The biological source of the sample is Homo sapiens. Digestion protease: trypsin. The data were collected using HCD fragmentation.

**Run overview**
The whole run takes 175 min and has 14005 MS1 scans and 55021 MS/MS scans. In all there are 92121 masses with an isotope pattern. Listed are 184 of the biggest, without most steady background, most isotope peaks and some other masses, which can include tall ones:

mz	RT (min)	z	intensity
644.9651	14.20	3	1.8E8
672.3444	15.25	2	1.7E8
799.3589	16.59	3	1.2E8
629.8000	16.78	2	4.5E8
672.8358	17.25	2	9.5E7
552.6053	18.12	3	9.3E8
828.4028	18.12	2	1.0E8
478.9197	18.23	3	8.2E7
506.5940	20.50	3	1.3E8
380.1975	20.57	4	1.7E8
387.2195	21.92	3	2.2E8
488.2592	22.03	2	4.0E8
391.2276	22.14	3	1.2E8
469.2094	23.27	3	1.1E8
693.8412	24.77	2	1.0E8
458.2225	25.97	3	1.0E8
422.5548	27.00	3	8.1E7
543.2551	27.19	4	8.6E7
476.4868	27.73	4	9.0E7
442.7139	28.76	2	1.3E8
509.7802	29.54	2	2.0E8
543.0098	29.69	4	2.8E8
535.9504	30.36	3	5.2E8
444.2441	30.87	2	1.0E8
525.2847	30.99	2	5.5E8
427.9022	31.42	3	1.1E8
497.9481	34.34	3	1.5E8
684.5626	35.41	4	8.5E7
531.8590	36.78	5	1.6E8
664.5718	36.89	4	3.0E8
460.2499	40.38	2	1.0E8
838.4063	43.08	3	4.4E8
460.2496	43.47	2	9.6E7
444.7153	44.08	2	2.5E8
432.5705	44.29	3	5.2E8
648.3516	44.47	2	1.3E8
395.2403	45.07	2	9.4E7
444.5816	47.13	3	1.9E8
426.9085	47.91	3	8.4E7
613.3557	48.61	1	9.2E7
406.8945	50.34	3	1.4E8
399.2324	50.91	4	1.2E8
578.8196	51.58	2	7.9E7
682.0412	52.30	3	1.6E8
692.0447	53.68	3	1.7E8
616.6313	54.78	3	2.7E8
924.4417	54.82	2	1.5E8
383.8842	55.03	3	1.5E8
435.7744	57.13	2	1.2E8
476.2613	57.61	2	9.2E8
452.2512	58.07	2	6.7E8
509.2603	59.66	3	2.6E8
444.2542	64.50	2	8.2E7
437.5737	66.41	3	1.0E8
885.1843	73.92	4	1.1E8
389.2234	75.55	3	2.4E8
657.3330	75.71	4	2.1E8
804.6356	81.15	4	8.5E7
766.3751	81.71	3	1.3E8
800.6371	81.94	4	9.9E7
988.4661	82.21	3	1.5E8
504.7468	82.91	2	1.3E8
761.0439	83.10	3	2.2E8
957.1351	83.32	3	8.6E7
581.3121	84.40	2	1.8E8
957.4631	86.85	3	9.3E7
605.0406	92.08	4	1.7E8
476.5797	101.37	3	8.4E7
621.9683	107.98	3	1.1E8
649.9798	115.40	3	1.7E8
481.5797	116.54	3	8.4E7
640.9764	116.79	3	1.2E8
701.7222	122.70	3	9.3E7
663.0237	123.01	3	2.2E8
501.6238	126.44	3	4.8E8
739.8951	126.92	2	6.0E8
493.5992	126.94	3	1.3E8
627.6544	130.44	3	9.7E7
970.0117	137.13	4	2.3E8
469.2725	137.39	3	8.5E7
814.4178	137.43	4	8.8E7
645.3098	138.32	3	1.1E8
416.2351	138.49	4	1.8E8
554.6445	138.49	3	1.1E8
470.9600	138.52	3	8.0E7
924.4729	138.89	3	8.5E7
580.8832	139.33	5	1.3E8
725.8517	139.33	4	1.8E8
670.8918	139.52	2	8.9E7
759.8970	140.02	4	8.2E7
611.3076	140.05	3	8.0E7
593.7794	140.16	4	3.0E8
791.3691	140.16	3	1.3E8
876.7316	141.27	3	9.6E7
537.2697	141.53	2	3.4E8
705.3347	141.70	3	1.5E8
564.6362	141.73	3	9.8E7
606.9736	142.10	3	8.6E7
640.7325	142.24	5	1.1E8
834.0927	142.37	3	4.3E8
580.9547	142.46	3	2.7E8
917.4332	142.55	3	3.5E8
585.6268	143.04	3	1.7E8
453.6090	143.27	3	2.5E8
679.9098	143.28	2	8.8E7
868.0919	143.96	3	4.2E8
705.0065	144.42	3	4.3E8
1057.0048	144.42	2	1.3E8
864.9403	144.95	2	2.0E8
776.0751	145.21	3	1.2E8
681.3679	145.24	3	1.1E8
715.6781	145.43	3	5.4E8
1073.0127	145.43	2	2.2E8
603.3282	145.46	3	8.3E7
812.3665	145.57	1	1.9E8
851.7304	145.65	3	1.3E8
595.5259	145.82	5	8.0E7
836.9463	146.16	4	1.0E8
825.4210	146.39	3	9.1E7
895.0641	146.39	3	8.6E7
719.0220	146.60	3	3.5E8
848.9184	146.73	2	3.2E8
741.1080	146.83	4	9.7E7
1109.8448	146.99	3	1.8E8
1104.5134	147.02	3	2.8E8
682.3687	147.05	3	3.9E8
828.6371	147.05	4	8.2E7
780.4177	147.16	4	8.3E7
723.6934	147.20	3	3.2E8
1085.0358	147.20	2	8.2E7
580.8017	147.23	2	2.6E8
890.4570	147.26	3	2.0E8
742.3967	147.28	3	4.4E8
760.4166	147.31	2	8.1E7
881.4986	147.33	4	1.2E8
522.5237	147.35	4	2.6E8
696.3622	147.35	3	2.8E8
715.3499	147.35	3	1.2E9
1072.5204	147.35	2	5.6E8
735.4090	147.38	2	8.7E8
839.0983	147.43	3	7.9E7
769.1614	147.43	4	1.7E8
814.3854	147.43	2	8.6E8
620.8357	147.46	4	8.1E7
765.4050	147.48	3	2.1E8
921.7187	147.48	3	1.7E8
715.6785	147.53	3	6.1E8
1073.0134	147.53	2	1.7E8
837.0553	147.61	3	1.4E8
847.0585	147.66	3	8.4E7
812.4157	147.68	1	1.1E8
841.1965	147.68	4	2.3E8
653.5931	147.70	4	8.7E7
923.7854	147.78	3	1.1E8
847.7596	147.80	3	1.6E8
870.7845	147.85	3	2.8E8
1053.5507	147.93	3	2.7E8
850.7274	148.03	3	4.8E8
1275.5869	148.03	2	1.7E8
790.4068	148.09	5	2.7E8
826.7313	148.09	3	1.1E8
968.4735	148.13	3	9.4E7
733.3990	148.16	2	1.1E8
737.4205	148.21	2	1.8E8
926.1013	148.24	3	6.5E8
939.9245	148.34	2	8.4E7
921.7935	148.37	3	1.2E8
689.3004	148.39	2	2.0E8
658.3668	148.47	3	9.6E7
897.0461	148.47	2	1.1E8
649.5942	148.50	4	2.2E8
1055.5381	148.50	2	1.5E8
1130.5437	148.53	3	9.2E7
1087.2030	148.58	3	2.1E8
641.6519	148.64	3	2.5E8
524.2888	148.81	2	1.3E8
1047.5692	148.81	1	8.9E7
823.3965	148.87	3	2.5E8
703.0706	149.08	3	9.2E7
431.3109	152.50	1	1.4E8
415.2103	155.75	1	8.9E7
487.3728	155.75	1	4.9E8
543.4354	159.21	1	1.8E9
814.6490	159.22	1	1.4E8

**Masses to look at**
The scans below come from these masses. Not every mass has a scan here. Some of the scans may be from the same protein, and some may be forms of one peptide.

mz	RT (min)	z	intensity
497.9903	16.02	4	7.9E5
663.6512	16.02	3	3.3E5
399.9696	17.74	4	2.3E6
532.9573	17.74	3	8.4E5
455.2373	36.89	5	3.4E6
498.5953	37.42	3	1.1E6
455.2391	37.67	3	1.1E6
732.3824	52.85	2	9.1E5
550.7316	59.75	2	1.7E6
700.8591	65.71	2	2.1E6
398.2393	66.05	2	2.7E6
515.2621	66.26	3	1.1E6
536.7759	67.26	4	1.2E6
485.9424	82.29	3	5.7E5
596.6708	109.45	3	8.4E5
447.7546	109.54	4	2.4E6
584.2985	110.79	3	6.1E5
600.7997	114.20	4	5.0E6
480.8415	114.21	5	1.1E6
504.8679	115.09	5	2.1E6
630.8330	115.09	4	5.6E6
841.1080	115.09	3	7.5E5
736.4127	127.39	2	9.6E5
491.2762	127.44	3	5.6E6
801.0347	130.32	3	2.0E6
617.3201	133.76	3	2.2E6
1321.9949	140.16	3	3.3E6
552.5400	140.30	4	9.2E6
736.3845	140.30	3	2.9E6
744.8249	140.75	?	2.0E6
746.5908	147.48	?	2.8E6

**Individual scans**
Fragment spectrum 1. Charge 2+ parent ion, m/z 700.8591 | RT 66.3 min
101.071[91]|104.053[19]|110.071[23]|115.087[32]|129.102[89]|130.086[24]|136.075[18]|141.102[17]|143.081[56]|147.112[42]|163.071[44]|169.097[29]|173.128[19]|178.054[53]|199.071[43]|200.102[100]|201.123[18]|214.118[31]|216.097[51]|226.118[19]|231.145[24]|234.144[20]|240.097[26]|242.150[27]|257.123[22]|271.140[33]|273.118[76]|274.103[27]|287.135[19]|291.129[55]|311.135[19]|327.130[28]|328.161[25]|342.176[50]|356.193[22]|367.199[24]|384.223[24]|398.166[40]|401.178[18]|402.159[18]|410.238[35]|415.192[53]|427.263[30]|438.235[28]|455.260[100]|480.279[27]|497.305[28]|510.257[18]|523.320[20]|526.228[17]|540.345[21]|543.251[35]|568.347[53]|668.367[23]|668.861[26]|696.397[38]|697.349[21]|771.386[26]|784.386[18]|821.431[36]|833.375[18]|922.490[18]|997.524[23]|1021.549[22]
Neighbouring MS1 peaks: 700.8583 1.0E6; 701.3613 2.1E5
Peak identities: none
Top candidate: not identified

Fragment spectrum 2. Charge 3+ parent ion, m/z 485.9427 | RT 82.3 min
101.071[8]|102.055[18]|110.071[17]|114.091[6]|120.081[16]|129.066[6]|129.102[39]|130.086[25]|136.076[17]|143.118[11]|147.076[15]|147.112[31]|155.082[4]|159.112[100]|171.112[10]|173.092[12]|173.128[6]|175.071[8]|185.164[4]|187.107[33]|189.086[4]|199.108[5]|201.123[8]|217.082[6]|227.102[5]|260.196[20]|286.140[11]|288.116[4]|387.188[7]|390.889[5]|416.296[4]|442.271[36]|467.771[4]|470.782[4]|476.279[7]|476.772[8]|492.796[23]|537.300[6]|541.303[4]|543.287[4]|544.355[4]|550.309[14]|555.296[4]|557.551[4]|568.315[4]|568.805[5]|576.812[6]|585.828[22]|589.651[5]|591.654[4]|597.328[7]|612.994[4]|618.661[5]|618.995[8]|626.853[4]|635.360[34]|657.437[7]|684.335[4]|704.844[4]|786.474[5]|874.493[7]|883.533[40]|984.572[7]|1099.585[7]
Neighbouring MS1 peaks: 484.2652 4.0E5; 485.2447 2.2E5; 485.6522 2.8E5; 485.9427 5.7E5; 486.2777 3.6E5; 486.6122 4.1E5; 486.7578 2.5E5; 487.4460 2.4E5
Peak identities:
y1: 147.112
y2: 260.196
y3: 416.296
y4: 544.355
y5: 657.437
y6: 786.474
y7: 883.533
y7^2: 442.271
y8: 984.572
y8^2: 492.796
y9^2: 550.309
y10^2: 585.828
y10^3: 390.889
y11^2: 635.360
b2: 187.107
y1-H2O: 129.102
y1-NH3: 130.086
y9-H2O^2: 541.303
y11-NH3^2: 626.853
a2: 159.112
VA-CO internal: 143.118
VA internal: 171.112
DT-CO internal: 189.086
TP internal: 199.108
DT internal: 217.082
PE internal: 227.102
VAD internal: 286.140
ADT internal: 288.116
VADT internal: 387.188
immonium Q: 101.071
immonium E: 102.055
Top candidate: SVVADTPELQRIK (0.99)
Source protein: LIM and SH3 domain protein 1 (LASP1, Q14847)

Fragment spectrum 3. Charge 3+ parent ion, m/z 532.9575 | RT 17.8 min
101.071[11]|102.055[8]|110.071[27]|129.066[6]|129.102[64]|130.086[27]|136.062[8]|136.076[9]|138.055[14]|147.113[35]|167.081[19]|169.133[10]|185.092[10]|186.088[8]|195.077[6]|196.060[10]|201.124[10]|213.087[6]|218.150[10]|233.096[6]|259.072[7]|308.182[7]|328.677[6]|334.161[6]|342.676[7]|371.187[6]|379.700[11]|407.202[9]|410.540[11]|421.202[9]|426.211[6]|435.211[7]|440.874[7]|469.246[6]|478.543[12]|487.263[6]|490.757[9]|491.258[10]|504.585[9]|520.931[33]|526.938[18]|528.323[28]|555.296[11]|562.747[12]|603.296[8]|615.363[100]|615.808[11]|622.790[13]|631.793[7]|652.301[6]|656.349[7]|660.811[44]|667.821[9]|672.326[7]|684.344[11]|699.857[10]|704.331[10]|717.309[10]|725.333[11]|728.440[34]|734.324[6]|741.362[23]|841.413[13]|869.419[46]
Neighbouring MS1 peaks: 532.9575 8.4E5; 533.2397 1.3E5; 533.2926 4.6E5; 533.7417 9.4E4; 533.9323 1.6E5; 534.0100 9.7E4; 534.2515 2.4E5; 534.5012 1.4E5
Peak identities:
y1: 147.113
y5: 528.323
y6: 615.363
y6^2: 308.182
y7: 728.440
b5: 555.296
b6: 684.344
b6^2: 342.676
b7: 741.362
b7^2: 371.187
b8: 869.419
b8^2: 435.211
y1-NH3: 130.086
b6-NH3^2: 334.161
b8-H2O^2: 426.211
a2: 129.102
a6: 656.349
GA internal: 129.066
GQ internal: 186.088
IS internal: 201.124
immonium Q: 101.071
immonium E: 102.055
Top candidate: GVRNQEGQISGARPK (0.99)
Source protein: BTB/POZ domain-containing protein 8 (BTBD8, Q5XKL5)

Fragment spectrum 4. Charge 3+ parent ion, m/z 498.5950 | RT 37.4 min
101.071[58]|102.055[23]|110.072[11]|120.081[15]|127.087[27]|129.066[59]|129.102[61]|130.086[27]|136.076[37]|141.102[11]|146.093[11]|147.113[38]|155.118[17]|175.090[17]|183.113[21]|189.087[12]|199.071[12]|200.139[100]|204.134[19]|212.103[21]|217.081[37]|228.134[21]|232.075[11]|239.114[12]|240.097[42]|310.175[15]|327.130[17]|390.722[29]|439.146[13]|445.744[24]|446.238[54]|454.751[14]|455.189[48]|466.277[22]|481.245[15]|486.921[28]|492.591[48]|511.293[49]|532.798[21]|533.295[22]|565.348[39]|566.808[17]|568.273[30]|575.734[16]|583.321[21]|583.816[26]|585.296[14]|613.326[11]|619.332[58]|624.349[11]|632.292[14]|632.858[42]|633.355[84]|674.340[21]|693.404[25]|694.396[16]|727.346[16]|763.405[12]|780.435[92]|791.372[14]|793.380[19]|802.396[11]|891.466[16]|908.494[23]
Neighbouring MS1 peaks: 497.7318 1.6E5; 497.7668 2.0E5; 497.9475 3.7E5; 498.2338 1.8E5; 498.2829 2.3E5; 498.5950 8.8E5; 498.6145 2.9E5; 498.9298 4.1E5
Peak identities:
y1: 147.113
y2: 310.175
y3: 466.277
y4: 565.348
y5: 693.404
y6: 780.435
y6^2: 390.722
y7: 908.494
y7^2: 454.751
y8^2: 511.293
y10^2: 619.332
b11^2: 674.340
y1-H2O: 129.102
y1-NH3: 130.086
y6-NH3: 763.405
y7-NH3: 891.466
y7-H2O^2: 445.744
y7-NH3^2: 446.238
y9-H2O^2: 566.808
b2-H2O: 239.114
b2-NH3: 240.097
b3-NH3: 327.130
b4-H2O: 455.189
b5-H2O: 568.273
a1: 101.071
prec-H2O^3: 492.591
SE-CO internal: 189.087
SE-H2O internal: 199.071
QV-CO internal: 200.139
SE internal: 217.081
QV internal: 228.134
immonium E: 102.055
immonium Y: 136.076
Top candidate: QQSELQSQVRYK (0.99)
Source protein: LIM and SH3 domain protein 1 (LASP1, Q14847)

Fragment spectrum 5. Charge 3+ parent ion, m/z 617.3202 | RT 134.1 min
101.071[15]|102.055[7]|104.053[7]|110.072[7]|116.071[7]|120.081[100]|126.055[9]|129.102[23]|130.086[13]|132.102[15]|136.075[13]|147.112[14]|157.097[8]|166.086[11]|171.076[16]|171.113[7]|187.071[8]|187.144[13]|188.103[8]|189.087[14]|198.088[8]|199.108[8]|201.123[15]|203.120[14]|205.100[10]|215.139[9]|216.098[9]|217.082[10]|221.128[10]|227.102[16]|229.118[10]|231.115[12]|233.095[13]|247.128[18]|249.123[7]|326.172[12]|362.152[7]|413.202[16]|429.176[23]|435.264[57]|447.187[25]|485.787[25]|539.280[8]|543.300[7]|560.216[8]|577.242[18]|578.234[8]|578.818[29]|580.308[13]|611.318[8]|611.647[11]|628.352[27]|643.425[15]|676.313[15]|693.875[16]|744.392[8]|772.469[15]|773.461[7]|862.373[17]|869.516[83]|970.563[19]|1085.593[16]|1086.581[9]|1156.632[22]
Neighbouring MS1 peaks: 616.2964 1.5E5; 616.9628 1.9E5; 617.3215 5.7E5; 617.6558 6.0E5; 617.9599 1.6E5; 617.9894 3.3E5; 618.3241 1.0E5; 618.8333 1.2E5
Peak identities:
y1: 147.112
y5: 643.425
y6: 772.469
y7: 869.516
y7^2: 435.264
y8: 970.563
y8^2: 485.787
y9: 1085.593
y9^2: 543.300
y10: 1156.632
y10^2: 578.818
y11^2: 628.352
y12^2: 693.875
y13^2: 744.392
b2: 216.098
y1-H2O: 129.102
y1-NH3: 130.086
b2-H2O: 198.088
b4-NH3: 447.187
b5-H2O: 577.242
b5-NH3: 578.234
b6-H2O: 676.313
b8-H2O: 862.373
a1: 101.071
a2: 188.103
prec-H2O^3: 611.318
prec-NH3^3: 611.647
VA internal: 171.113
AD internal: 187.071
DT-CO internal: 189.087
TP internal: 199.108
MV-CO internal: 203.120
TM-CO internal: 205.100
DT internal: 217.082
FT-CO internal: 221.128
PE internal: 227.102
MV internal: 231.115
TM internal: 233.095
FT internal: 249.123
immonium E: 102.055
immonium M: 104.053
immonium F: 120.081
Top candidate: QSFTMVADTPENLRLK (0.99)
Source protein: LIM and SH3 domain protein 1 (LASP1, Q14847)

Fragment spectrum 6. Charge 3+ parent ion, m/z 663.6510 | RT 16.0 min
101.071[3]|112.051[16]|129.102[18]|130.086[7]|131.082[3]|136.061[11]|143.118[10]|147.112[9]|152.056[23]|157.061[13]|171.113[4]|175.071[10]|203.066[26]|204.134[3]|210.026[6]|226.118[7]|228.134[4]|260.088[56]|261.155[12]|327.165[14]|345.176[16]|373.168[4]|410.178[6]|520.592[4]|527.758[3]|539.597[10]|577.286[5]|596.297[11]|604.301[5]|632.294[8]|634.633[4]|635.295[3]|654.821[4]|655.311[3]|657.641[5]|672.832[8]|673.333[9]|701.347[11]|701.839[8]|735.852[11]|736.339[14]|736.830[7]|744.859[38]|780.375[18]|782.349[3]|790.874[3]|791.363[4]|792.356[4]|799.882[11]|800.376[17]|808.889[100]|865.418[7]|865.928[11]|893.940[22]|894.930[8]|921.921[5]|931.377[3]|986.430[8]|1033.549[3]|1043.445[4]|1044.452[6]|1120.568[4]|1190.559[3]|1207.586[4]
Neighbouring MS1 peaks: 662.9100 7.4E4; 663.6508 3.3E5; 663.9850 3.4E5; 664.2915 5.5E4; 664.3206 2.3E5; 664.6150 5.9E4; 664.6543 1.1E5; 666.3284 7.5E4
Peak identities:
y1: 147.112
y2: 261.155
y2^2: 131.082
y9: 1033.549
y10: 1120.568
y11: 1207.586
y11^2: 604.301
y12^2: 672.832
y13^2: 701.347
y14^2: 744.859
y15^2: 780.375
y16^2: 808.889
y17^2: 865.418
y17^3: 577.286
y18^2: 893.940
y18^3: 596.297
b2: 203.066
b3: 260.088
b4: 373.168
b9: 782.349
b12: 1043.445
b19^2: 921.921
y1-H2O: 129.102
y1-NH3: 130.086
y11-NH3: 1190.559
y14-H2O^2: 735.852
y14-NH3^2: 736.339
y16-H2O^2: 799.882
y16-NH3^2: 800.376
a2: 175.071
a4: 345.176
prec-H2O^3: 657.641
GL-CO internal: 143.118
GL internal: 171.113
IN internal: 228.134
y12^2 13C: 673.333
b12 13C: 1044.452
Top candidate: SDGLGASGHSSSTNRNSINK (0.99)
Source protein: BTB/POZ domain-containing protein 8 (BTBD8, Q5XKL5)

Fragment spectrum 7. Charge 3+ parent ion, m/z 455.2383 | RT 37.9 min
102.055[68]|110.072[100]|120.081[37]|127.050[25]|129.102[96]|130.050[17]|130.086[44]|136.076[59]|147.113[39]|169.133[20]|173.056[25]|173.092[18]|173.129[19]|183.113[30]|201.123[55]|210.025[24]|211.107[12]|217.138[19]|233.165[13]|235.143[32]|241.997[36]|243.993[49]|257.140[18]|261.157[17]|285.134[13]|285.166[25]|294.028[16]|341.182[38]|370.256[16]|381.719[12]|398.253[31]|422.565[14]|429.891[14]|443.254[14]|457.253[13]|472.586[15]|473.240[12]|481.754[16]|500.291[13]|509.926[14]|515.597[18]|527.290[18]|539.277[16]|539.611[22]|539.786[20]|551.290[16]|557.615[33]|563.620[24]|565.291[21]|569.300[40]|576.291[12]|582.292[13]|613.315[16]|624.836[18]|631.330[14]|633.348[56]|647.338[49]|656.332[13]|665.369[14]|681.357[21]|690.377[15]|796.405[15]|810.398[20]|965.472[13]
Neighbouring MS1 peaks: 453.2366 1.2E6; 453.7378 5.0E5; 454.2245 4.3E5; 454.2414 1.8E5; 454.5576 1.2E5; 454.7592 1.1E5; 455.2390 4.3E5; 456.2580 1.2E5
Peak identities:
y1: 147.113
y3: 261.157
y9: 965.472
y10^2: 539.786
y11^2: 613.315
b2: 285.134
y1-H2O: 129.102
y1-NH3: 130.086
a2: 257.140
immonium H: 110.072
immonium F: 120.081
Top candidate: HFLIC(+57.02)TRSSGGK isolated at M+1 (0.60); something unlisted (0.40)
Source protein: Ras-specific guanine nucleotide-releasing factor 2 (RASGRF2, O14827), if the peptide is right

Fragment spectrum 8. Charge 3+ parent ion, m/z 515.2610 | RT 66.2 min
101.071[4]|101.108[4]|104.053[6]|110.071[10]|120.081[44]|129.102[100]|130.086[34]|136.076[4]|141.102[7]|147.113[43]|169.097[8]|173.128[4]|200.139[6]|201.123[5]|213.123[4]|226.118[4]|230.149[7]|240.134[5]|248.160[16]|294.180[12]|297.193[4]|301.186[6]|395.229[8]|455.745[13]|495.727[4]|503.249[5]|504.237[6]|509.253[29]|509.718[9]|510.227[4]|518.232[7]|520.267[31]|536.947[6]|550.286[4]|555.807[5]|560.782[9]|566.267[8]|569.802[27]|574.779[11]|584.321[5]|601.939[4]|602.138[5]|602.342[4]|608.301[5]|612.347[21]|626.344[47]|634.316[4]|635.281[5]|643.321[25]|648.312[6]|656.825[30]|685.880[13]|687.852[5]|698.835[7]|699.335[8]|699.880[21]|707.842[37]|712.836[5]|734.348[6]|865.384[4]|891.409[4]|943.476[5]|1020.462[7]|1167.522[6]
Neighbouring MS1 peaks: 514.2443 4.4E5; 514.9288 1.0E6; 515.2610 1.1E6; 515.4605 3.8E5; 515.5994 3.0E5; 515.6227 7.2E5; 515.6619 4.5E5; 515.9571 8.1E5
Peak identities:
y1: 147.113
y2: 248.160
y3: 395.229
y7: 943.476
y8^2: 550.286
y10^2: 643.321
y11^2: 707.842
b8^2: 518.232
b9^2: 574.779
b10^2: 648.312
b11^2: 698.835
y1-H2O: 129.102
y1-NH3: 130.086
y10-H2O^2: 634.316
y11-NH3^2: 699.335
b2-H2O: 240.134
b8-NH3^2: 509.718
b9-NH3^2: 566.267
a1: 101.108
a2: 230.149
prec-NH3^3: 509.253
immonium Q: 101.071
immonium F: 120.081
Top candidate: KEGERQC(+57.02)FLFTK isolated at M+1 (0.99)
Source protein: Ras-specific guanine nucleotide-releasing factor 2 (RASGRF2, O14827)

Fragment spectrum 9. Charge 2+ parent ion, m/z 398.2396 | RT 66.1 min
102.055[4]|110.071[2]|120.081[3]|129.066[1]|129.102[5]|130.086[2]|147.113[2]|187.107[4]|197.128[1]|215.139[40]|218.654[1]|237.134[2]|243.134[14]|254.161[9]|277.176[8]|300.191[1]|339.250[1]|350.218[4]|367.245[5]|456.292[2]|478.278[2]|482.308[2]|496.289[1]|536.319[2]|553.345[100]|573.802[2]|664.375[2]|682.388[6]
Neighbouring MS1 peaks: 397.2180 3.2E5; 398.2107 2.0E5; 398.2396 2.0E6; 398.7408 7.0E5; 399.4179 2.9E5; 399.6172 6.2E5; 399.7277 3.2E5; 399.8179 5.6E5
Peak identities:
y2: 187.107
y3: 300.191
y4: 456.292
y5: 553.345
y5^2: 277.176
y6: 682.388
b2: 243.134
b4: 496.289
y5-NH3: 536.319
y6-H2O: 664.375
b4-H2O: 478.278
a2: 215.139
PR internal: 254.161
PRL internal: 367.245
immonium E: 102.055
Top candidate: IEPRLPA (0.99)
Source protein: Ras-specific guanine nucleotide-releasing factor 2 (RASGRF2, O14827)

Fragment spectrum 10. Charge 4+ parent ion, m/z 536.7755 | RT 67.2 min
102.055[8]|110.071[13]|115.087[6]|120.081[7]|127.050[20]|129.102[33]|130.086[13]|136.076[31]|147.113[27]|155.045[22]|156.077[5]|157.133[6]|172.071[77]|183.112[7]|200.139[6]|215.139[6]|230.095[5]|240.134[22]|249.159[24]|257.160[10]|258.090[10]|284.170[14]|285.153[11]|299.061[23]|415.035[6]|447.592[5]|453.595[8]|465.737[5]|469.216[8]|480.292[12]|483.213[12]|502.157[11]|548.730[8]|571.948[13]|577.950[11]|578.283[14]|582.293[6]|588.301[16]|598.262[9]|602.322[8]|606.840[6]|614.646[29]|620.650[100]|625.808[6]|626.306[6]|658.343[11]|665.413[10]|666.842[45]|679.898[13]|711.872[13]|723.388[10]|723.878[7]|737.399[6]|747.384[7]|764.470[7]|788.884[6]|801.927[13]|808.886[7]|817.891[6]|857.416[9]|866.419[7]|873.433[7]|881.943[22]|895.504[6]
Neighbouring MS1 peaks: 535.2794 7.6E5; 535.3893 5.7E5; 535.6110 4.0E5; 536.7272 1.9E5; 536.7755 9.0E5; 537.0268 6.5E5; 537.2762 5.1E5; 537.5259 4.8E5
Peak identities:
y1: 147.113
y2: 284.170
y4: 480.292
y6: 665.413
y7: 764.470
y8: 895.504
y12^2: 679.898
y12^3: 453.595
y13^2: 737.399
y14^2: 801.927
y15^2: 881.943
y15^3: 588.301
y16^3: 620.650
y16^4: 465.737
y17^3: 658.343
b2: 172.071
b3: 285.153
y1-H2O: 129.102
y1-NH3: 130.086
y15-NH3^2: 873.433
b2-NH3: 155.045
a3: 257.160
PC(+57.02)-CO internal: 230.095
PC(+57.02) internal: 258.090
PC(+57.02)ED internal: 502.157
immonium E: 102.055
immonium H: 110.071
Top candidate: GNLPC(+57.02)EDLRGHMVGKPVHK (0.99)
Source protein: Connector enhancer of kinase suppressor of ras 2 (CNKSR2, Q8WXI2)

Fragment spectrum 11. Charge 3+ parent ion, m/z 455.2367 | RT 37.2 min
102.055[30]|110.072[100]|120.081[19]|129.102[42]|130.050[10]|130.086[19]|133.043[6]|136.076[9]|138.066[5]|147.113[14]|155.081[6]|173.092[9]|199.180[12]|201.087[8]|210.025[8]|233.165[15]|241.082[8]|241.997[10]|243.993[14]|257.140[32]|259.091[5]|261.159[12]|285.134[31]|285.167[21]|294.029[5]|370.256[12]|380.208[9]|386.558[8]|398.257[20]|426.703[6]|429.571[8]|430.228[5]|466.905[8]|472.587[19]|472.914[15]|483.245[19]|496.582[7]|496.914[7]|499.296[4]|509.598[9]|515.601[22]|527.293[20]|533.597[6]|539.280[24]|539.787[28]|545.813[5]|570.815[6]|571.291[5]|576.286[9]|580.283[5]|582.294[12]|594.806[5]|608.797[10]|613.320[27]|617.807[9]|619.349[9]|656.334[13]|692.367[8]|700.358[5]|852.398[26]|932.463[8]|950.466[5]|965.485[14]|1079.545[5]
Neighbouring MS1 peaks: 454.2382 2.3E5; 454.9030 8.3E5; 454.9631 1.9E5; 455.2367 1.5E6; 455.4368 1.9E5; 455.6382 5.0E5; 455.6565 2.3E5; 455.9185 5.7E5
Peak identities:
y1: 147.113
y7: 692.367
y8: 852.398
y8^2: 426.703
y9: 965.485
y9^2: 483.245
y10^2: 539.787
y11^2: 613.320
b2: 285.134
b10^2: 580.283
b11^2: 608.797
y1-H2O: 129.102
y1-NH3: 130.086
b3-H2O: 380.208
a2: 257.140
FL-CO internal: 233.165
FL internal: 261.159
immonium H: 110.072
immonium F: 120.081
immonium C(cam): 133.043
Top candidate: HFLIC(+57.02)TRSSGGK isolated at M+1 (0.99)
Source protein: Ras-specific guanine nucleotide-releasing factor 2 (RASGRF2, O14827)

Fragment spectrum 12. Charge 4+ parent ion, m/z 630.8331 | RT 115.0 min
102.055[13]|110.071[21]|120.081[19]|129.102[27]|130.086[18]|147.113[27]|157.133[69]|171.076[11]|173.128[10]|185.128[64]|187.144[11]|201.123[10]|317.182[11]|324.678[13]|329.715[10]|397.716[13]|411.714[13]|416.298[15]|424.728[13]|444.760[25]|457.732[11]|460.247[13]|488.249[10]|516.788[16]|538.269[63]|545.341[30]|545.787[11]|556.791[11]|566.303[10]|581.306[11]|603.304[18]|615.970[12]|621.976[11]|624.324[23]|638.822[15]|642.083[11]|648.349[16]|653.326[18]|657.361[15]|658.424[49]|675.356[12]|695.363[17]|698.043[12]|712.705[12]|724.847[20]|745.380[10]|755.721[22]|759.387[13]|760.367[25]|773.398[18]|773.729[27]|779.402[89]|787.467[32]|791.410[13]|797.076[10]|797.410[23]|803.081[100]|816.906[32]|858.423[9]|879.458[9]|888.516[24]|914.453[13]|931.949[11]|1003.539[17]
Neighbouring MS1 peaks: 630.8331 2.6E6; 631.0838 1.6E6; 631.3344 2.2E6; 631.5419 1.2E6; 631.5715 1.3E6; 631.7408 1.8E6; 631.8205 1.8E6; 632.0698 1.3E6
Peak identities:
y1: 147.113
y3: 416.298
y4: 545.341
y5: 658.424
y5^2: 329.715
y6: 787.467
y7: 888.516
y7^2: 444.760
y8: 1003.539
y9^2: 566.303
y18^3: 755.721
y19^3: 779.402
y20^3: 803.081
b2: 185.128
b9^2: 516.788
b12^2: 695.363
b13^2: 759.387
b14^2: 816.906
b16^2: 931.949
y1-H2O: 129.102
y1-NH3: 130.086
b15-H2O^2: 858.423
a2: 157.133
immonium E: 102.055
immonium H: 110.071
Top candidate: IAANQLRHQLEDQDTEIERLK (0.99)
Source protein: Ras-specific guanine nucleotide-releasing factor 2 (RASGRF2, O14827)

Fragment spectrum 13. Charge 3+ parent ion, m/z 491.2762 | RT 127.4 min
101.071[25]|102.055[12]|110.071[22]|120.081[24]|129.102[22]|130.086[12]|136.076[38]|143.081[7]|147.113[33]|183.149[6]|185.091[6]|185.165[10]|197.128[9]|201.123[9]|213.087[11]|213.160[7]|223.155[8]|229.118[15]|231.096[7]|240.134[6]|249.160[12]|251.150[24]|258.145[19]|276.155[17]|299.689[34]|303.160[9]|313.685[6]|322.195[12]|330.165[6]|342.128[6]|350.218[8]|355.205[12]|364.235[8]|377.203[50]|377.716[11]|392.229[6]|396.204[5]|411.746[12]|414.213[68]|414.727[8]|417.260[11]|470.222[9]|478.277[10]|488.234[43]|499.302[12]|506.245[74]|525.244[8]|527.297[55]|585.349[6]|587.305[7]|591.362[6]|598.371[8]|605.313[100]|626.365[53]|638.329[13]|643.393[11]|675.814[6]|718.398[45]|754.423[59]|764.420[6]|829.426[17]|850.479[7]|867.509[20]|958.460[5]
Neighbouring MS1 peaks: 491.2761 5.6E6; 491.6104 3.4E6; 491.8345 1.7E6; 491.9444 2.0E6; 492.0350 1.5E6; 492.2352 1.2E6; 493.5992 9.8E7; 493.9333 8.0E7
Peak identities:
y1: 147.113
y2: 276.155
y3: 377.203
y4: 506.245
y5: 605.313
y5^2: 303.160
y6: 718.398
b3: 414.213
b4: 527.297
b5: 626.365
b5^2: 313.685
b6: 754.423
b6^2: 377.716
b7: 867.509
y1-H2O: 129.102
y1-NH3: 130.086
y2-H2O: 258.145
y4-H2O: 488.234
y5-H2O: 587.305
y7-NH3: 829.426
y7-H2O^2: 414.727
b3-H2O: 396.204
b7-NH3: 850.479
a2: 249.160
a4: 499.302
a5: 598.371
LV-CO internal: 185.165
VE-CO internal: 201.123
ET-H2O internal: 213.087
LV internal: 213.160
IH-CO internal: 223.155
VE internal: 229.118
ET internal: 231.096
IH internal: 251.150
VET internal: 330.165
HLV internal: 350.218
IHL internal: 364.235
HLVQ internal: 478.277
immonium Q: 101.071
immonium E: 102.055
immonium H: 110.071
immonium Y: 136.076
Top candidate: YIHLVQIVETEK (0.99)
Source protein: Ras-specific guanine nucleotide-releasing factor 2 (RASGRF2, O14827)

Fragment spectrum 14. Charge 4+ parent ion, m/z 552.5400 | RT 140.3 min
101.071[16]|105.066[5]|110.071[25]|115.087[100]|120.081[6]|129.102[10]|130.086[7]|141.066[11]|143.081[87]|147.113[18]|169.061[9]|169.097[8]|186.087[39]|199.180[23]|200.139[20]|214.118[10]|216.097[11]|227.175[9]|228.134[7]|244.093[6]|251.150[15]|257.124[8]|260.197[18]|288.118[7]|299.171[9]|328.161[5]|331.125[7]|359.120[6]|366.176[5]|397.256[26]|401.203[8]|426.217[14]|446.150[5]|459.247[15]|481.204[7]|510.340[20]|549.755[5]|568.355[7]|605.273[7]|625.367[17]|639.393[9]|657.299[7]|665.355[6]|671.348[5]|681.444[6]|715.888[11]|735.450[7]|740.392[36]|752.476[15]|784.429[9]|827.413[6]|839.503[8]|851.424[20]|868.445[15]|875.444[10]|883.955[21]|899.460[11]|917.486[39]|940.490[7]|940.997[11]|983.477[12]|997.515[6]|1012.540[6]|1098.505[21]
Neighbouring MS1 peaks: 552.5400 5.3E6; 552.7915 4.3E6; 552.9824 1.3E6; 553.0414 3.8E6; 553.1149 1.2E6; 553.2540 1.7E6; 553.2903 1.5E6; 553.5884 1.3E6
Peak identities:
y1: 147.113
y2: 260.197
y3: 397.256
y4: 510.340
y5: 625.367
y6: 740.392
y7: 868.445
y8: 983.477
y9: 1098.505
y9^2: 549.755
y11^2: 657.299
y14^2: 827.413
y15^2: 883.955
y16^2: 940.490
y17^2: 997.515
b2: 143.081
b3: 214.118
b4: 328.161
y1-H2O: 129.102
y1-NH3: 130.086
y7-NH3: 851.424
y7-NH3^2: 426.217
y10-NH3^2: 605.273
y15-NH3^2: 875.444
a2: 115.087
AN internal: 186.087
IL-CO internal: 199.180
NI-CO internal: 200.139
SQ internal: 216.097
IL internal: 227.175
NI internal: 228.134
QD internal: 244.093
IH internal: 251.150
AAN internal: 257.124
ANI internal: 299.171
SQD internal: 331.125
QDD internal: 359.120
DIH internal: 366.176
SQDD internal: 446.150
DDIH internal: 481.204
immonium Q: 101.071
immonium H: 110.071
y16^2 13C: 940.997
Top candidate: AAANILRALSQDDQDDIHLK (0.99)
Source protein: Ras-specific guanine nucleotide-releasing factor 2 (RASGRF2, O14827)

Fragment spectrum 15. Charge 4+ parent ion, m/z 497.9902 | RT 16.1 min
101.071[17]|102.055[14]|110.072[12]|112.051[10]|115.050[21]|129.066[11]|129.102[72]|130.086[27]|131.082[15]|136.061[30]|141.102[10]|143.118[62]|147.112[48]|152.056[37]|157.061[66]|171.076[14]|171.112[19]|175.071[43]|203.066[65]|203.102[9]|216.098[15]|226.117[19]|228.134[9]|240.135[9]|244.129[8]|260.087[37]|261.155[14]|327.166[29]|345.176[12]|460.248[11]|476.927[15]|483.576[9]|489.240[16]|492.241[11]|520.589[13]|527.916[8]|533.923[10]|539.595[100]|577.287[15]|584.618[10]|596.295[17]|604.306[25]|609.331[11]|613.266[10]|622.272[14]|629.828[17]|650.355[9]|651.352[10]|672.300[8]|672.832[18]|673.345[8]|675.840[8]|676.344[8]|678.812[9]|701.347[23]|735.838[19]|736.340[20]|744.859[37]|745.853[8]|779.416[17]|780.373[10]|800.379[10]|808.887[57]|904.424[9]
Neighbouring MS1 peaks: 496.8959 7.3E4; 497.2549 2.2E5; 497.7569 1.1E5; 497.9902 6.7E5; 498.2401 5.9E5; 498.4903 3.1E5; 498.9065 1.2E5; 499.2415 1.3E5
The same neutral mass as scan 6, in a different charge state and at about the same time. Recurring here: scan 6's y11^2, y12^2, y13^2, y14^2, y15^2, y16^2, y17^3 and y18^3.
Peak identities:
y1: 147.112
y2: 261.155
y2^2: 131.082
y11^2: 604.306
y12^2: 672.832
y13^2: 701.347
y14^2: 744.859
y15^2: 780.373
y15^3: 520.589
y16^2: 808.887
y16^3: 539.595
y17^3: 577.287
y18^3: 596.295
b2: 203.066
b3: 260.087
y1-H2O: 129.102
y1-NH3: 130.086
y2-NH3: 244.129
y14-NH3^2: 736.340
y16-NH3^2: 800.379
a2: 175.071
GA-CO internal: 101.071
GA internal: 129.066
GL-CO internal: 143.118
GL internal: 171.112
TN internal: 216.098
IN internal: 228.134
immonium H: 110.072
Top candidate: SDGLGASGHSSSTNRNSINK (0.99)
Source protein: BTB/POZ domain-containing protein 8 (BTBD8, Q5XKL5)

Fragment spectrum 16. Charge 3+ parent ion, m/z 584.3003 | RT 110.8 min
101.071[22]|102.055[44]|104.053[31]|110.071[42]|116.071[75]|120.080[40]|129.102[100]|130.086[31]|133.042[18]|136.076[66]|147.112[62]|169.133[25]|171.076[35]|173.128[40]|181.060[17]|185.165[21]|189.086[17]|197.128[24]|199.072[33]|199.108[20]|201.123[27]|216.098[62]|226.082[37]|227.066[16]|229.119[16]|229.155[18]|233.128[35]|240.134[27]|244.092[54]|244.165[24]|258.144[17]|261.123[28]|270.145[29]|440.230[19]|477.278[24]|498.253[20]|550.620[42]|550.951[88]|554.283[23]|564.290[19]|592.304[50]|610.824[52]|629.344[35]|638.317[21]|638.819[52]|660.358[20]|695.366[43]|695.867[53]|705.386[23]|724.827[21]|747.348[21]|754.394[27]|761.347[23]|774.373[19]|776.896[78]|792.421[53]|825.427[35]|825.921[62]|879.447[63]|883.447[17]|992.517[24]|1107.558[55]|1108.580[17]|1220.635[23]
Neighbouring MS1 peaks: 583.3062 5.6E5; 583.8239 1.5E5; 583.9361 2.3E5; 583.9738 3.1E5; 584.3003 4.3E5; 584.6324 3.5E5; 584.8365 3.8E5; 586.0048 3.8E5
Peak identities:
y1: 147.112
y4: 477.278
y5: 592.304
y6: 705.386
y7: 792.421
y8: 879.447
y8^2: 440.230
y10: 1107.558
y10^2: 554.283
y11: 1220.635
y11^2: 610.824
y12^2: 660.358
y14^2: 754.394
b2: 244.092
y1-H2O: 129.102
y1-NH3: 130.086
b2-H2O: 226.082
b2-NH3: 227.066
a2: 216.098
immonium E: 102.055
Top candidate: NESTVLDLSSIDSSRK (0.99)
Source protein: BTB/POZ domain-containing protein 8 (BTBD8, Q5XKL5)

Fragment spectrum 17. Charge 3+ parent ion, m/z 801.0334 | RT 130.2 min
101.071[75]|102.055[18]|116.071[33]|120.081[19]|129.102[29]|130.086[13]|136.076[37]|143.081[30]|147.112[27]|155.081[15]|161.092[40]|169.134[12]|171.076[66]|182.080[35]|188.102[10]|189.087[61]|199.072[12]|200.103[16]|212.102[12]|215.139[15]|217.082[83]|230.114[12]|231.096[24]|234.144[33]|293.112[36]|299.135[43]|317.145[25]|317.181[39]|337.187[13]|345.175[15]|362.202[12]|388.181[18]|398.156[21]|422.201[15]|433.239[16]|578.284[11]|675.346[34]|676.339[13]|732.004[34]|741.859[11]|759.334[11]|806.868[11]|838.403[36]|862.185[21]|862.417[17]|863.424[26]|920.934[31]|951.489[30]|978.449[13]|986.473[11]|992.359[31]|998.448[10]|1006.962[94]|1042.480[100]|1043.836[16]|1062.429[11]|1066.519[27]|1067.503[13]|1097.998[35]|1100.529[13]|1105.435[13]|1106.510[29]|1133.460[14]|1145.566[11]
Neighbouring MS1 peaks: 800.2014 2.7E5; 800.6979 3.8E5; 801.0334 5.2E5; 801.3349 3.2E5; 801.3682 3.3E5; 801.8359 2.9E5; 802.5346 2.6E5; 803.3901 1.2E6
Peak identities:
y1: 147.112
y2: 234.144
y3: 362.202
y4: 433.239
y6: 675.346
y7: 838.403
y8: 951.489
y9: 1066.519
y14^2: 863.424
y15^2: 920.934
y16^2: 978.449
y17^2: 1006.962
y18^2: 1042.480
y19^2: 1106.510
b2: 189.087
b3: 317.145
b4: 388.181
y1-H2O: 129.102
y1-NH3: 130.086
y3-NH3: 345.175
y17-NH3^2: 998.448
y19-NH3^2: 1097.998
b2-H2O: 171.076
b3-H2O: 299.135
a2: 161.092
QA internal: 200.103
TQ-H2O internal: 212.102
TQ internal: 230.114
immonium Q: 101.071
immonium Y: 136.076
Top candidate: STQAGDDLMRC(+57.02)VDLYNQAQSK isolated at M+1 (0.99)
Source protein: Growth arrest-specific protein 7 (GAS7, O60861)

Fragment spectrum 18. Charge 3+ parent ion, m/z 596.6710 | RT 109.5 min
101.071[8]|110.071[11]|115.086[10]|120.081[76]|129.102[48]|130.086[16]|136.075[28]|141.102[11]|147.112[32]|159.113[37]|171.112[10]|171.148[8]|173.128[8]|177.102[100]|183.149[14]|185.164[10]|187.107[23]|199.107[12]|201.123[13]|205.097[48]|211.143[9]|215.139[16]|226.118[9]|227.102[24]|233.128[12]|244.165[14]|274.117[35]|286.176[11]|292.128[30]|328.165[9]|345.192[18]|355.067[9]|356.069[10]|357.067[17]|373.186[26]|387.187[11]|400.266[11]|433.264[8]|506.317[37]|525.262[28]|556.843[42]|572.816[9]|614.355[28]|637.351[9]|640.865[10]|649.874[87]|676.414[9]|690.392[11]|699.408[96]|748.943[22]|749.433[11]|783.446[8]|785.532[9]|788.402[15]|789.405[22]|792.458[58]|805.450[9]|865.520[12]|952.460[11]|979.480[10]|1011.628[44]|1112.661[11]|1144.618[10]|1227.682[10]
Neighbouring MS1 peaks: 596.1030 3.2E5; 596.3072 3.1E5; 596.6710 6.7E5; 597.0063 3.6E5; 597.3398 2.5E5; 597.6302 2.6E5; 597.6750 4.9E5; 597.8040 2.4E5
Peak identities:
y1: 147.112
y6: 785.532
y8: 1011.628
y8^2: 506.317
y9^2: 556.843
y10^2: 614.355
y11^2: 649.874
y12^2: 699.408
y13^2: 748.943
y14^2: 792.458
b2: 205.097
b3: 292.128
y1-H2O: 129.102
y1-NH3: 130.086
y11-H2O^2: 640.865
y14-H2O^2: 783.446
b3-H2O: 274.117
b4-H2O: 373.186
a2: 177.102
SV-CO internal: 159.113
VA internal: 171.112
SV internal: 187.107
TP internal: 199.107
PE internal: 227.102
SVV internal: 286.176
VADT internal: 387.187
immonium Q: 101.071
immonium F: 120.081
Top candidate: GFSVVADTPELQRIKK (0.99)
Source protein: LIM and SH3 domain protein 1 (LASP1, Q14847)

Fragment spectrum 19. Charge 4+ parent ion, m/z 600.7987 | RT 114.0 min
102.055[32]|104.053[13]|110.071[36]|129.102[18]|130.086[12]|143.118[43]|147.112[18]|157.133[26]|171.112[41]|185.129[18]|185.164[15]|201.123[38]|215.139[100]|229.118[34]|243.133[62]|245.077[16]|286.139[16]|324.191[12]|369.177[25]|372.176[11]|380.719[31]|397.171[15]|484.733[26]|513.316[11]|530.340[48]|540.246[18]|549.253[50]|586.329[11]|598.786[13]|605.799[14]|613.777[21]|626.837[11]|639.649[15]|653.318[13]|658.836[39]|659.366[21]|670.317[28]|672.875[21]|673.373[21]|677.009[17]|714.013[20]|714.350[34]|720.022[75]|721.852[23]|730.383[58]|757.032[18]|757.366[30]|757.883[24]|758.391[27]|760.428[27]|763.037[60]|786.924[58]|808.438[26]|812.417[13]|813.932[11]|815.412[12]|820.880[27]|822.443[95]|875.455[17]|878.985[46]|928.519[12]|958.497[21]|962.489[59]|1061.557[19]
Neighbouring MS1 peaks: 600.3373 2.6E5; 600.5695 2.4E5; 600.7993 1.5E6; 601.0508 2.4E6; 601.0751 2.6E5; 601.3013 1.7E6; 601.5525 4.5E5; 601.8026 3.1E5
Peak identities:
y1: 147.112
y4: 530.340
y6: 760.428
y6^2: 380.719
y7: 875.455
y8: 962.489
y9: 1061.557
y11^2: 653.318
y12^2: 721.852
y17^3: 677.009
y18^3: 720.022
y19^3: 763.037
b2: 243.133
b3: 372.176
b8: 958.497
b10^2: 605.799
b11^2: 670.317
b14^2: 820.880
y1-H2O: 129.102
y1-NH3: 130.086
y4-NH3: 513.316
a2: 215.139
LS internal: 201.123
EV internal: 229.118
DE internal: 245.077
immonium E: 102.055
immonium M: 104.053
immonium H: 110.071
Top candidate: LEELSRVMHDEVSDTENIRK (0.99)
Source protein: Ras-specific guanine nucleotide-releasing factor 2 (RASGRF2, O14827)

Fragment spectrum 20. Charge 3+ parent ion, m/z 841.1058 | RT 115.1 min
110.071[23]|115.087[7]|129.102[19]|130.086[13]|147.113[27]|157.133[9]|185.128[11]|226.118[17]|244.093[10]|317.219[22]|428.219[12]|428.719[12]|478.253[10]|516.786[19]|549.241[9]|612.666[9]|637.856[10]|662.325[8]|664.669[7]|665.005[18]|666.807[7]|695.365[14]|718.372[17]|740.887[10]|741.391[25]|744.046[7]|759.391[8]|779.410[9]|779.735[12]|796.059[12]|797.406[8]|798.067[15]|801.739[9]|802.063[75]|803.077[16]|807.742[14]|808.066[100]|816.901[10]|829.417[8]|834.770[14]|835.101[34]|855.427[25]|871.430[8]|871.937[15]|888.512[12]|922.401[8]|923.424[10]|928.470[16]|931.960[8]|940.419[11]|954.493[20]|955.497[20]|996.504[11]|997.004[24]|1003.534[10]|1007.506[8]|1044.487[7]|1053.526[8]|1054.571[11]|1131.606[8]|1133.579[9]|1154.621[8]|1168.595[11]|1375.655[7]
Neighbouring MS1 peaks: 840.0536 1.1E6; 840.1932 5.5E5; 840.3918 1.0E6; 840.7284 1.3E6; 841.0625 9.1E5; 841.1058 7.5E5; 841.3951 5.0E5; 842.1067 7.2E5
Peak identities:
y1: 147.113
y7: 888.512
y8: 1003.534
y9: 1131.606
y11: 1375.655
y15^2: 955.497
y19^2: 1168.595
y20^3: 803.077
b2: 185.128
b9^2: 516.786
b11^2: 637.856
b12^2: 695.365
b13^2: 759.391
b14^2: 816.901
b16^2: 931.960
y1-H2O: 129.102
y1-NH3: 130.086
b16-NH3^2: 923.424
b18-NH3^2: 1044.487
a2: 157.133
prec-H2O^3: 834.770
prec-NH3^3: 835.101
immonium H: 110.071
Top candidate: IAANQLRHQLEDQDTEIERLK isolated at M+1 (0.99)
Source protein: Ras-specific guanine nucleotide-releasing factor 2 (RASGRF2, O14827)

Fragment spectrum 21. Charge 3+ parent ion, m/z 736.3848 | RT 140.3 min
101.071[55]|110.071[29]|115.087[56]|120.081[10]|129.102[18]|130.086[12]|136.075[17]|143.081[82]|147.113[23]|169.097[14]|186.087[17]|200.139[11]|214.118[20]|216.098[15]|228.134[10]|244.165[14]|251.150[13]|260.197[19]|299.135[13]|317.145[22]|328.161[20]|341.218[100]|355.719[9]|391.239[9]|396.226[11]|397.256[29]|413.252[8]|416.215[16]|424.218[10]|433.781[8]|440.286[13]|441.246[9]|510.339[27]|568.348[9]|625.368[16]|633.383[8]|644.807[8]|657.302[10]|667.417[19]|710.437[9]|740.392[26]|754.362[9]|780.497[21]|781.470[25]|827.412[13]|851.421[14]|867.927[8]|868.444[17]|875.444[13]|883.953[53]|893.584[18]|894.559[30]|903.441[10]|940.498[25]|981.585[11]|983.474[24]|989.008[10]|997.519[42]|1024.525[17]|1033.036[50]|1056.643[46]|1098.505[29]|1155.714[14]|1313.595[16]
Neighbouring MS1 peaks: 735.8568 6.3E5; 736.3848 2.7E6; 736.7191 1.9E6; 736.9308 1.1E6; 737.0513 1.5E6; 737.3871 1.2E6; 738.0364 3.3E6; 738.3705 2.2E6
Same neutral mass as scan 14, in a different charge state and at about the same time. The peaks in common include that scan's y7, y8, y9, y11^2, y14^2, y15^2, y16^2 and y17^2.
Peak identities:
y1: 147.113
y2: 260.197
y3: 397.256
y4: 510.339
y5: 625.368
y6: 740.392
y7: 868.444
y8: 983.474
y9: 1098.505
y11: 1313.595
y11^2: 657.302
y14^2: 827.412
y15^2: 883.953
y16^2: 940.498
y17^2: 997.519
y18^2: 1033.036
b2: 143.081
b3: 214.118
b4: 328.161
b5: 441.246
b7: 710.437
b7^2: 355.719
b8: 781.470
b8^2: 391.239
b9: 894.559
b10: 981.585
y1-H2O: 129.102
y1-NH3: 130.086
y7-NH3: 851.421
y15-NH3^2: 875.444
y17-NH3^2: 989.008
y18-NH3^2: 1024.525
b5-NH3: 424.218
a2: 115.087
a5: 413.252
AN internal: 186.087
NI-CO internal: 200.139
SQ internal: 216.098
NI internal: 228.134
IH internal: 251.150
immonium Q: 101.071
immonium H: 110.071
Top candidate: AAANILRALSQDDQDDIHLK (0.99)
Source protein: Ras-specific guanine nucleotide-releasing factor 2 (RASGRF2, O14827)
Another precursor seems to contribute: TSQVYLIVQVPPK (2+, m/z 736.43): y2 244.165, b3 317.145, y3 341.218, b4 416.215, y4 440.286, y5 568.348, y6 667.417, y7 780.497, y8 893.584, y9 1056.643, y10 1155.714

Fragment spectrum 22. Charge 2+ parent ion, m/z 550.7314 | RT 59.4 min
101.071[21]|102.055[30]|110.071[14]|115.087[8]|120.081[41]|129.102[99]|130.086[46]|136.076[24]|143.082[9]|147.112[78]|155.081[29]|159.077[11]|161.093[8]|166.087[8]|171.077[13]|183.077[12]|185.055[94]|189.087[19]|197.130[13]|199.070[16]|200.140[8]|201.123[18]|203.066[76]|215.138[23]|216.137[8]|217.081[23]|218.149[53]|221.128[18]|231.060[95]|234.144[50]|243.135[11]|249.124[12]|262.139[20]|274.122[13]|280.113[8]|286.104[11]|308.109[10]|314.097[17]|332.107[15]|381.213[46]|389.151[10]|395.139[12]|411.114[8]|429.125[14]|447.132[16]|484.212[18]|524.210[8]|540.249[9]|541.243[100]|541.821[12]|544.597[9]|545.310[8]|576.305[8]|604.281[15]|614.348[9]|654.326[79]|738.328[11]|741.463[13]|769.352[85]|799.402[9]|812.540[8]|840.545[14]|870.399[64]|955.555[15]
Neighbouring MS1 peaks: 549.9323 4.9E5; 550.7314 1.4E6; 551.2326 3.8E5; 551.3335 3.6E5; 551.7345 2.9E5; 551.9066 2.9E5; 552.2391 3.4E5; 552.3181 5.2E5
Peak identities:
y1: 147.112
y2: 234.144
y3: 381.213
y4: 541.243
y5: 654.326
y6: 769.352
y7: 870.399
b2: 231.060
b3: 332.107
b4: 447.132
y1-H2O: 129.102
y1-NH3: 130.086
y2-H2O: 216.137
y4-NH3: 524.210
y8-H2O^2: 484.212
b3-H2O: 314.097
b4-H2O: 429.125
a2: 203.066
DT-CO internal: 189.087
DT-H2O internal: 199.070
DT internal: 217.081
IC(+57.02) internal: 274.122
C(+57.02)FS internal: 395.139
immonium F: 120.081
Top candidate: DDTDIC(+57.02)FSK (0.99)
Source protein: Ras-specific guanine nucleotide-releasing factor 2 (RASGRF2, O14827)

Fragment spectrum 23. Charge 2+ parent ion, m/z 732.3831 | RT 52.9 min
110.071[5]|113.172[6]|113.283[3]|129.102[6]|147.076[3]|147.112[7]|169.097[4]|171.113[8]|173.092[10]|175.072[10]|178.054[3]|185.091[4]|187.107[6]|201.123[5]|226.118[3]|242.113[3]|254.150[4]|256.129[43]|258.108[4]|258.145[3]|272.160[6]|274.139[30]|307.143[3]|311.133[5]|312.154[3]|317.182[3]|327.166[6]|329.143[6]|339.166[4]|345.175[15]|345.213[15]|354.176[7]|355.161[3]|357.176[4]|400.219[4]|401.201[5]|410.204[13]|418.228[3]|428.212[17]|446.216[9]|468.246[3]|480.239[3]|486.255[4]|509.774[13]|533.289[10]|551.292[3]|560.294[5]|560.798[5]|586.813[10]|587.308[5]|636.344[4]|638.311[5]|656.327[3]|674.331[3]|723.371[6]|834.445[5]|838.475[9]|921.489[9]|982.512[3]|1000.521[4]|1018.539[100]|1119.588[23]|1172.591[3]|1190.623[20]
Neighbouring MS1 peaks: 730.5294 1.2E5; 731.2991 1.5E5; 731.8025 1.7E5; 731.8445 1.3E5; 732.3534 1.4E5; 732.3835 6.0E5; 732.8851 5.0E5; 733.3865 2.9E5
Peak identities:
y1: 147.112
y3: 345.213
y5: 533.289
y8: 834.445
y9: 921.489
y10: 1018.539
y10^2: 509.774
y11: 1119.588
y11^2: 560.294
y12: 1190.623
b2: 175.072
b3: 274.139
b4: 345.175
b5: 446.216
y1-H2O: 129.102
y10-H2O: 1000.521
y11-H2O^2: 551.292
y12-H2O^2: 586.813
y12-NH3^2: 587.308
y13-H2O^2: 636.344
b3-H2O: 256.129
b4-H2O: 327.166
b5-H2O: 428.212
a2: 147.076
a4: 317.182
a5: 418.228
prec-H2O^2: 723.371
SV-H2O internal: 169.097
VA internal: 171.113
AT internal: 173.092
PS internal: 185.091
SV internal: 187.107
IS internal: 201.123
VAT-H2O internal: 254.150
SVA internal: 258.145
VAT internal: 272.160
ATPS internal: 357.176
PSSTI internal: 486.255
y11^2 13C: 560.798
Top candidate: SSVATPSSTISTPTK (0.99)
Source protein: Connector enhancer of kinase suppressor of ras 2 (CNKSR2, Q8WXI2)

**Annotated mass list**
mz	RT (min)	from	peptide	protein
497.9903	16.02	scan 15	SDGLGASGHSSSTNRNSINK	BTBD8
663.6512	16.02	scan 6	SDGLGASGHSSSTNRNSINK	BTBD8
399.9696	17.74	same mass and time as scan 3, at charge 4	GVRNQEGQISGARPK	BTBD8
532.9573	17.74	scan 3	GVRNQEGQISGARPK	BTBD8
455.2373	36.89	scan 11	HFLIC(+57.02)TRSSGGK isolated at M+1	RASGRF2
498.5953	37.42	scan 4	QQSELQSQVRYK	LASP1
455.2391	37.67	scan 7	HFLIC(+57.02)TRSSGGK isolated at M+1 (uncertain)	RASGRF2, if the peptide is right
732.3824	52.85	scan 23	SSVATPSSTISTPTK	CNKSR2
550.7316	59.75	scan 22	DDTDIC(+57.02)FSK	RASGRF2
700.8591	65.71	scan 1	unassigned	-
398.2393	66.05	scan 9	IEPRLPA	RASGRF2
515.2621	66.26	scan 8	KEGERQC(+57.02)FLFTK isolated at M+1	RASGRF2
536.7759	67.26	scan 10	GNLPC(+57.02)EDLRGHMVGKPVHK	CNKSR2
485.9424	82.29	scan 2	SVVADTPELQRIK	LASP1
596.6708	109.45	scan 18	GFSVVADTPELQRIKK	LASP1
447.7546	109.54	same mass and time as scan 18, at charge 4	GFSVVADTPELQRIKK	LASP1
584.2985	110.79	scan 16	NESTVLDLSSIDSSRK	BTBD8
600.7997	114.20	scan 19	LEELSRVMHDEVSDTENIRK	RASGRF2
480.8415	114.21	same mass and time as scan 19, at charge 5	LEELSRVMHDEVSDTENIRK	RASGRF2
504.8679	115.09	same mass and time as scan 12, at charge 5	IAANQLRHQLEDQDTEIERLK	RASGRF2
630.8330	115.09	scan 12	IAANQLRHQLEDQDTEIERLK	RASGRF2
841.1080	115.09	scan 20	IAANQLRHQLEDQDTEIERLK isolated at M+1	RASGRF2
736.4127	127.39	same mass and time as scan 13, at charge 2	YIHLVQIVETEK	RASGRF2
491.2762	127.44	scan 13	YIHLVQIVETEK	RASGRF2
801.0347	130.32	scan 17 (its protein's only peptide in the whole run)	STQAGDDLMRC(+57.02)VDLYNQAQSK isolated at M+1	GAS7 (rests on one peptide)
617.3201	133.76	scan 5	QSFTMVADTPENLRLK	LASP1
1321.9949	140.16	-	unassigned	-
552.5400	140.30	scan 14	AAANILRALSQDDQDDIHLK	RASGRF2
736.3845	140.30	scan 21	AAANILRALSQDDQDDIHLK	RASGRF2
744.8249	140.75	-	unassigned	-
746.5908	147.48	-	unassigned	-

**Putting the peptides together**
- Scans 2, 4, 5 and 18: 4 peptides of LIM and SH3 domain protein 1 (LASP1, Q14847). These scans cover residues 60-87 and 97-112 of its 261 residues.
- Scans 3, 6, 15 and 16: 3 peptides of BTB/POZ domain-containing protein 8 (BTBD8, Q5XKL5). These scans cover residues 581-600, 680-694 and 1510-1525 of its 1792 residues.
- Scans 8, 9, 11, 12, 13, 14, 19, 20, 21 and 22: 8 peptides of Ras-specific guanine nucleotide-releasing factor 2 (RASGRF2, O14827). These scans cover residues 147-179, 419-438, 489-512, 621-629, 963-982 and 1231-1237 of its 1237 residues. Scan 7 may belong here too.
- Scans 10 and 23: 2 peptides of Connector enhancer of kinase suppressor of ras 2 (CNKSR2, Q8WXI2). These scans cover residues 328-342 and 368-386 of its 1034 residues.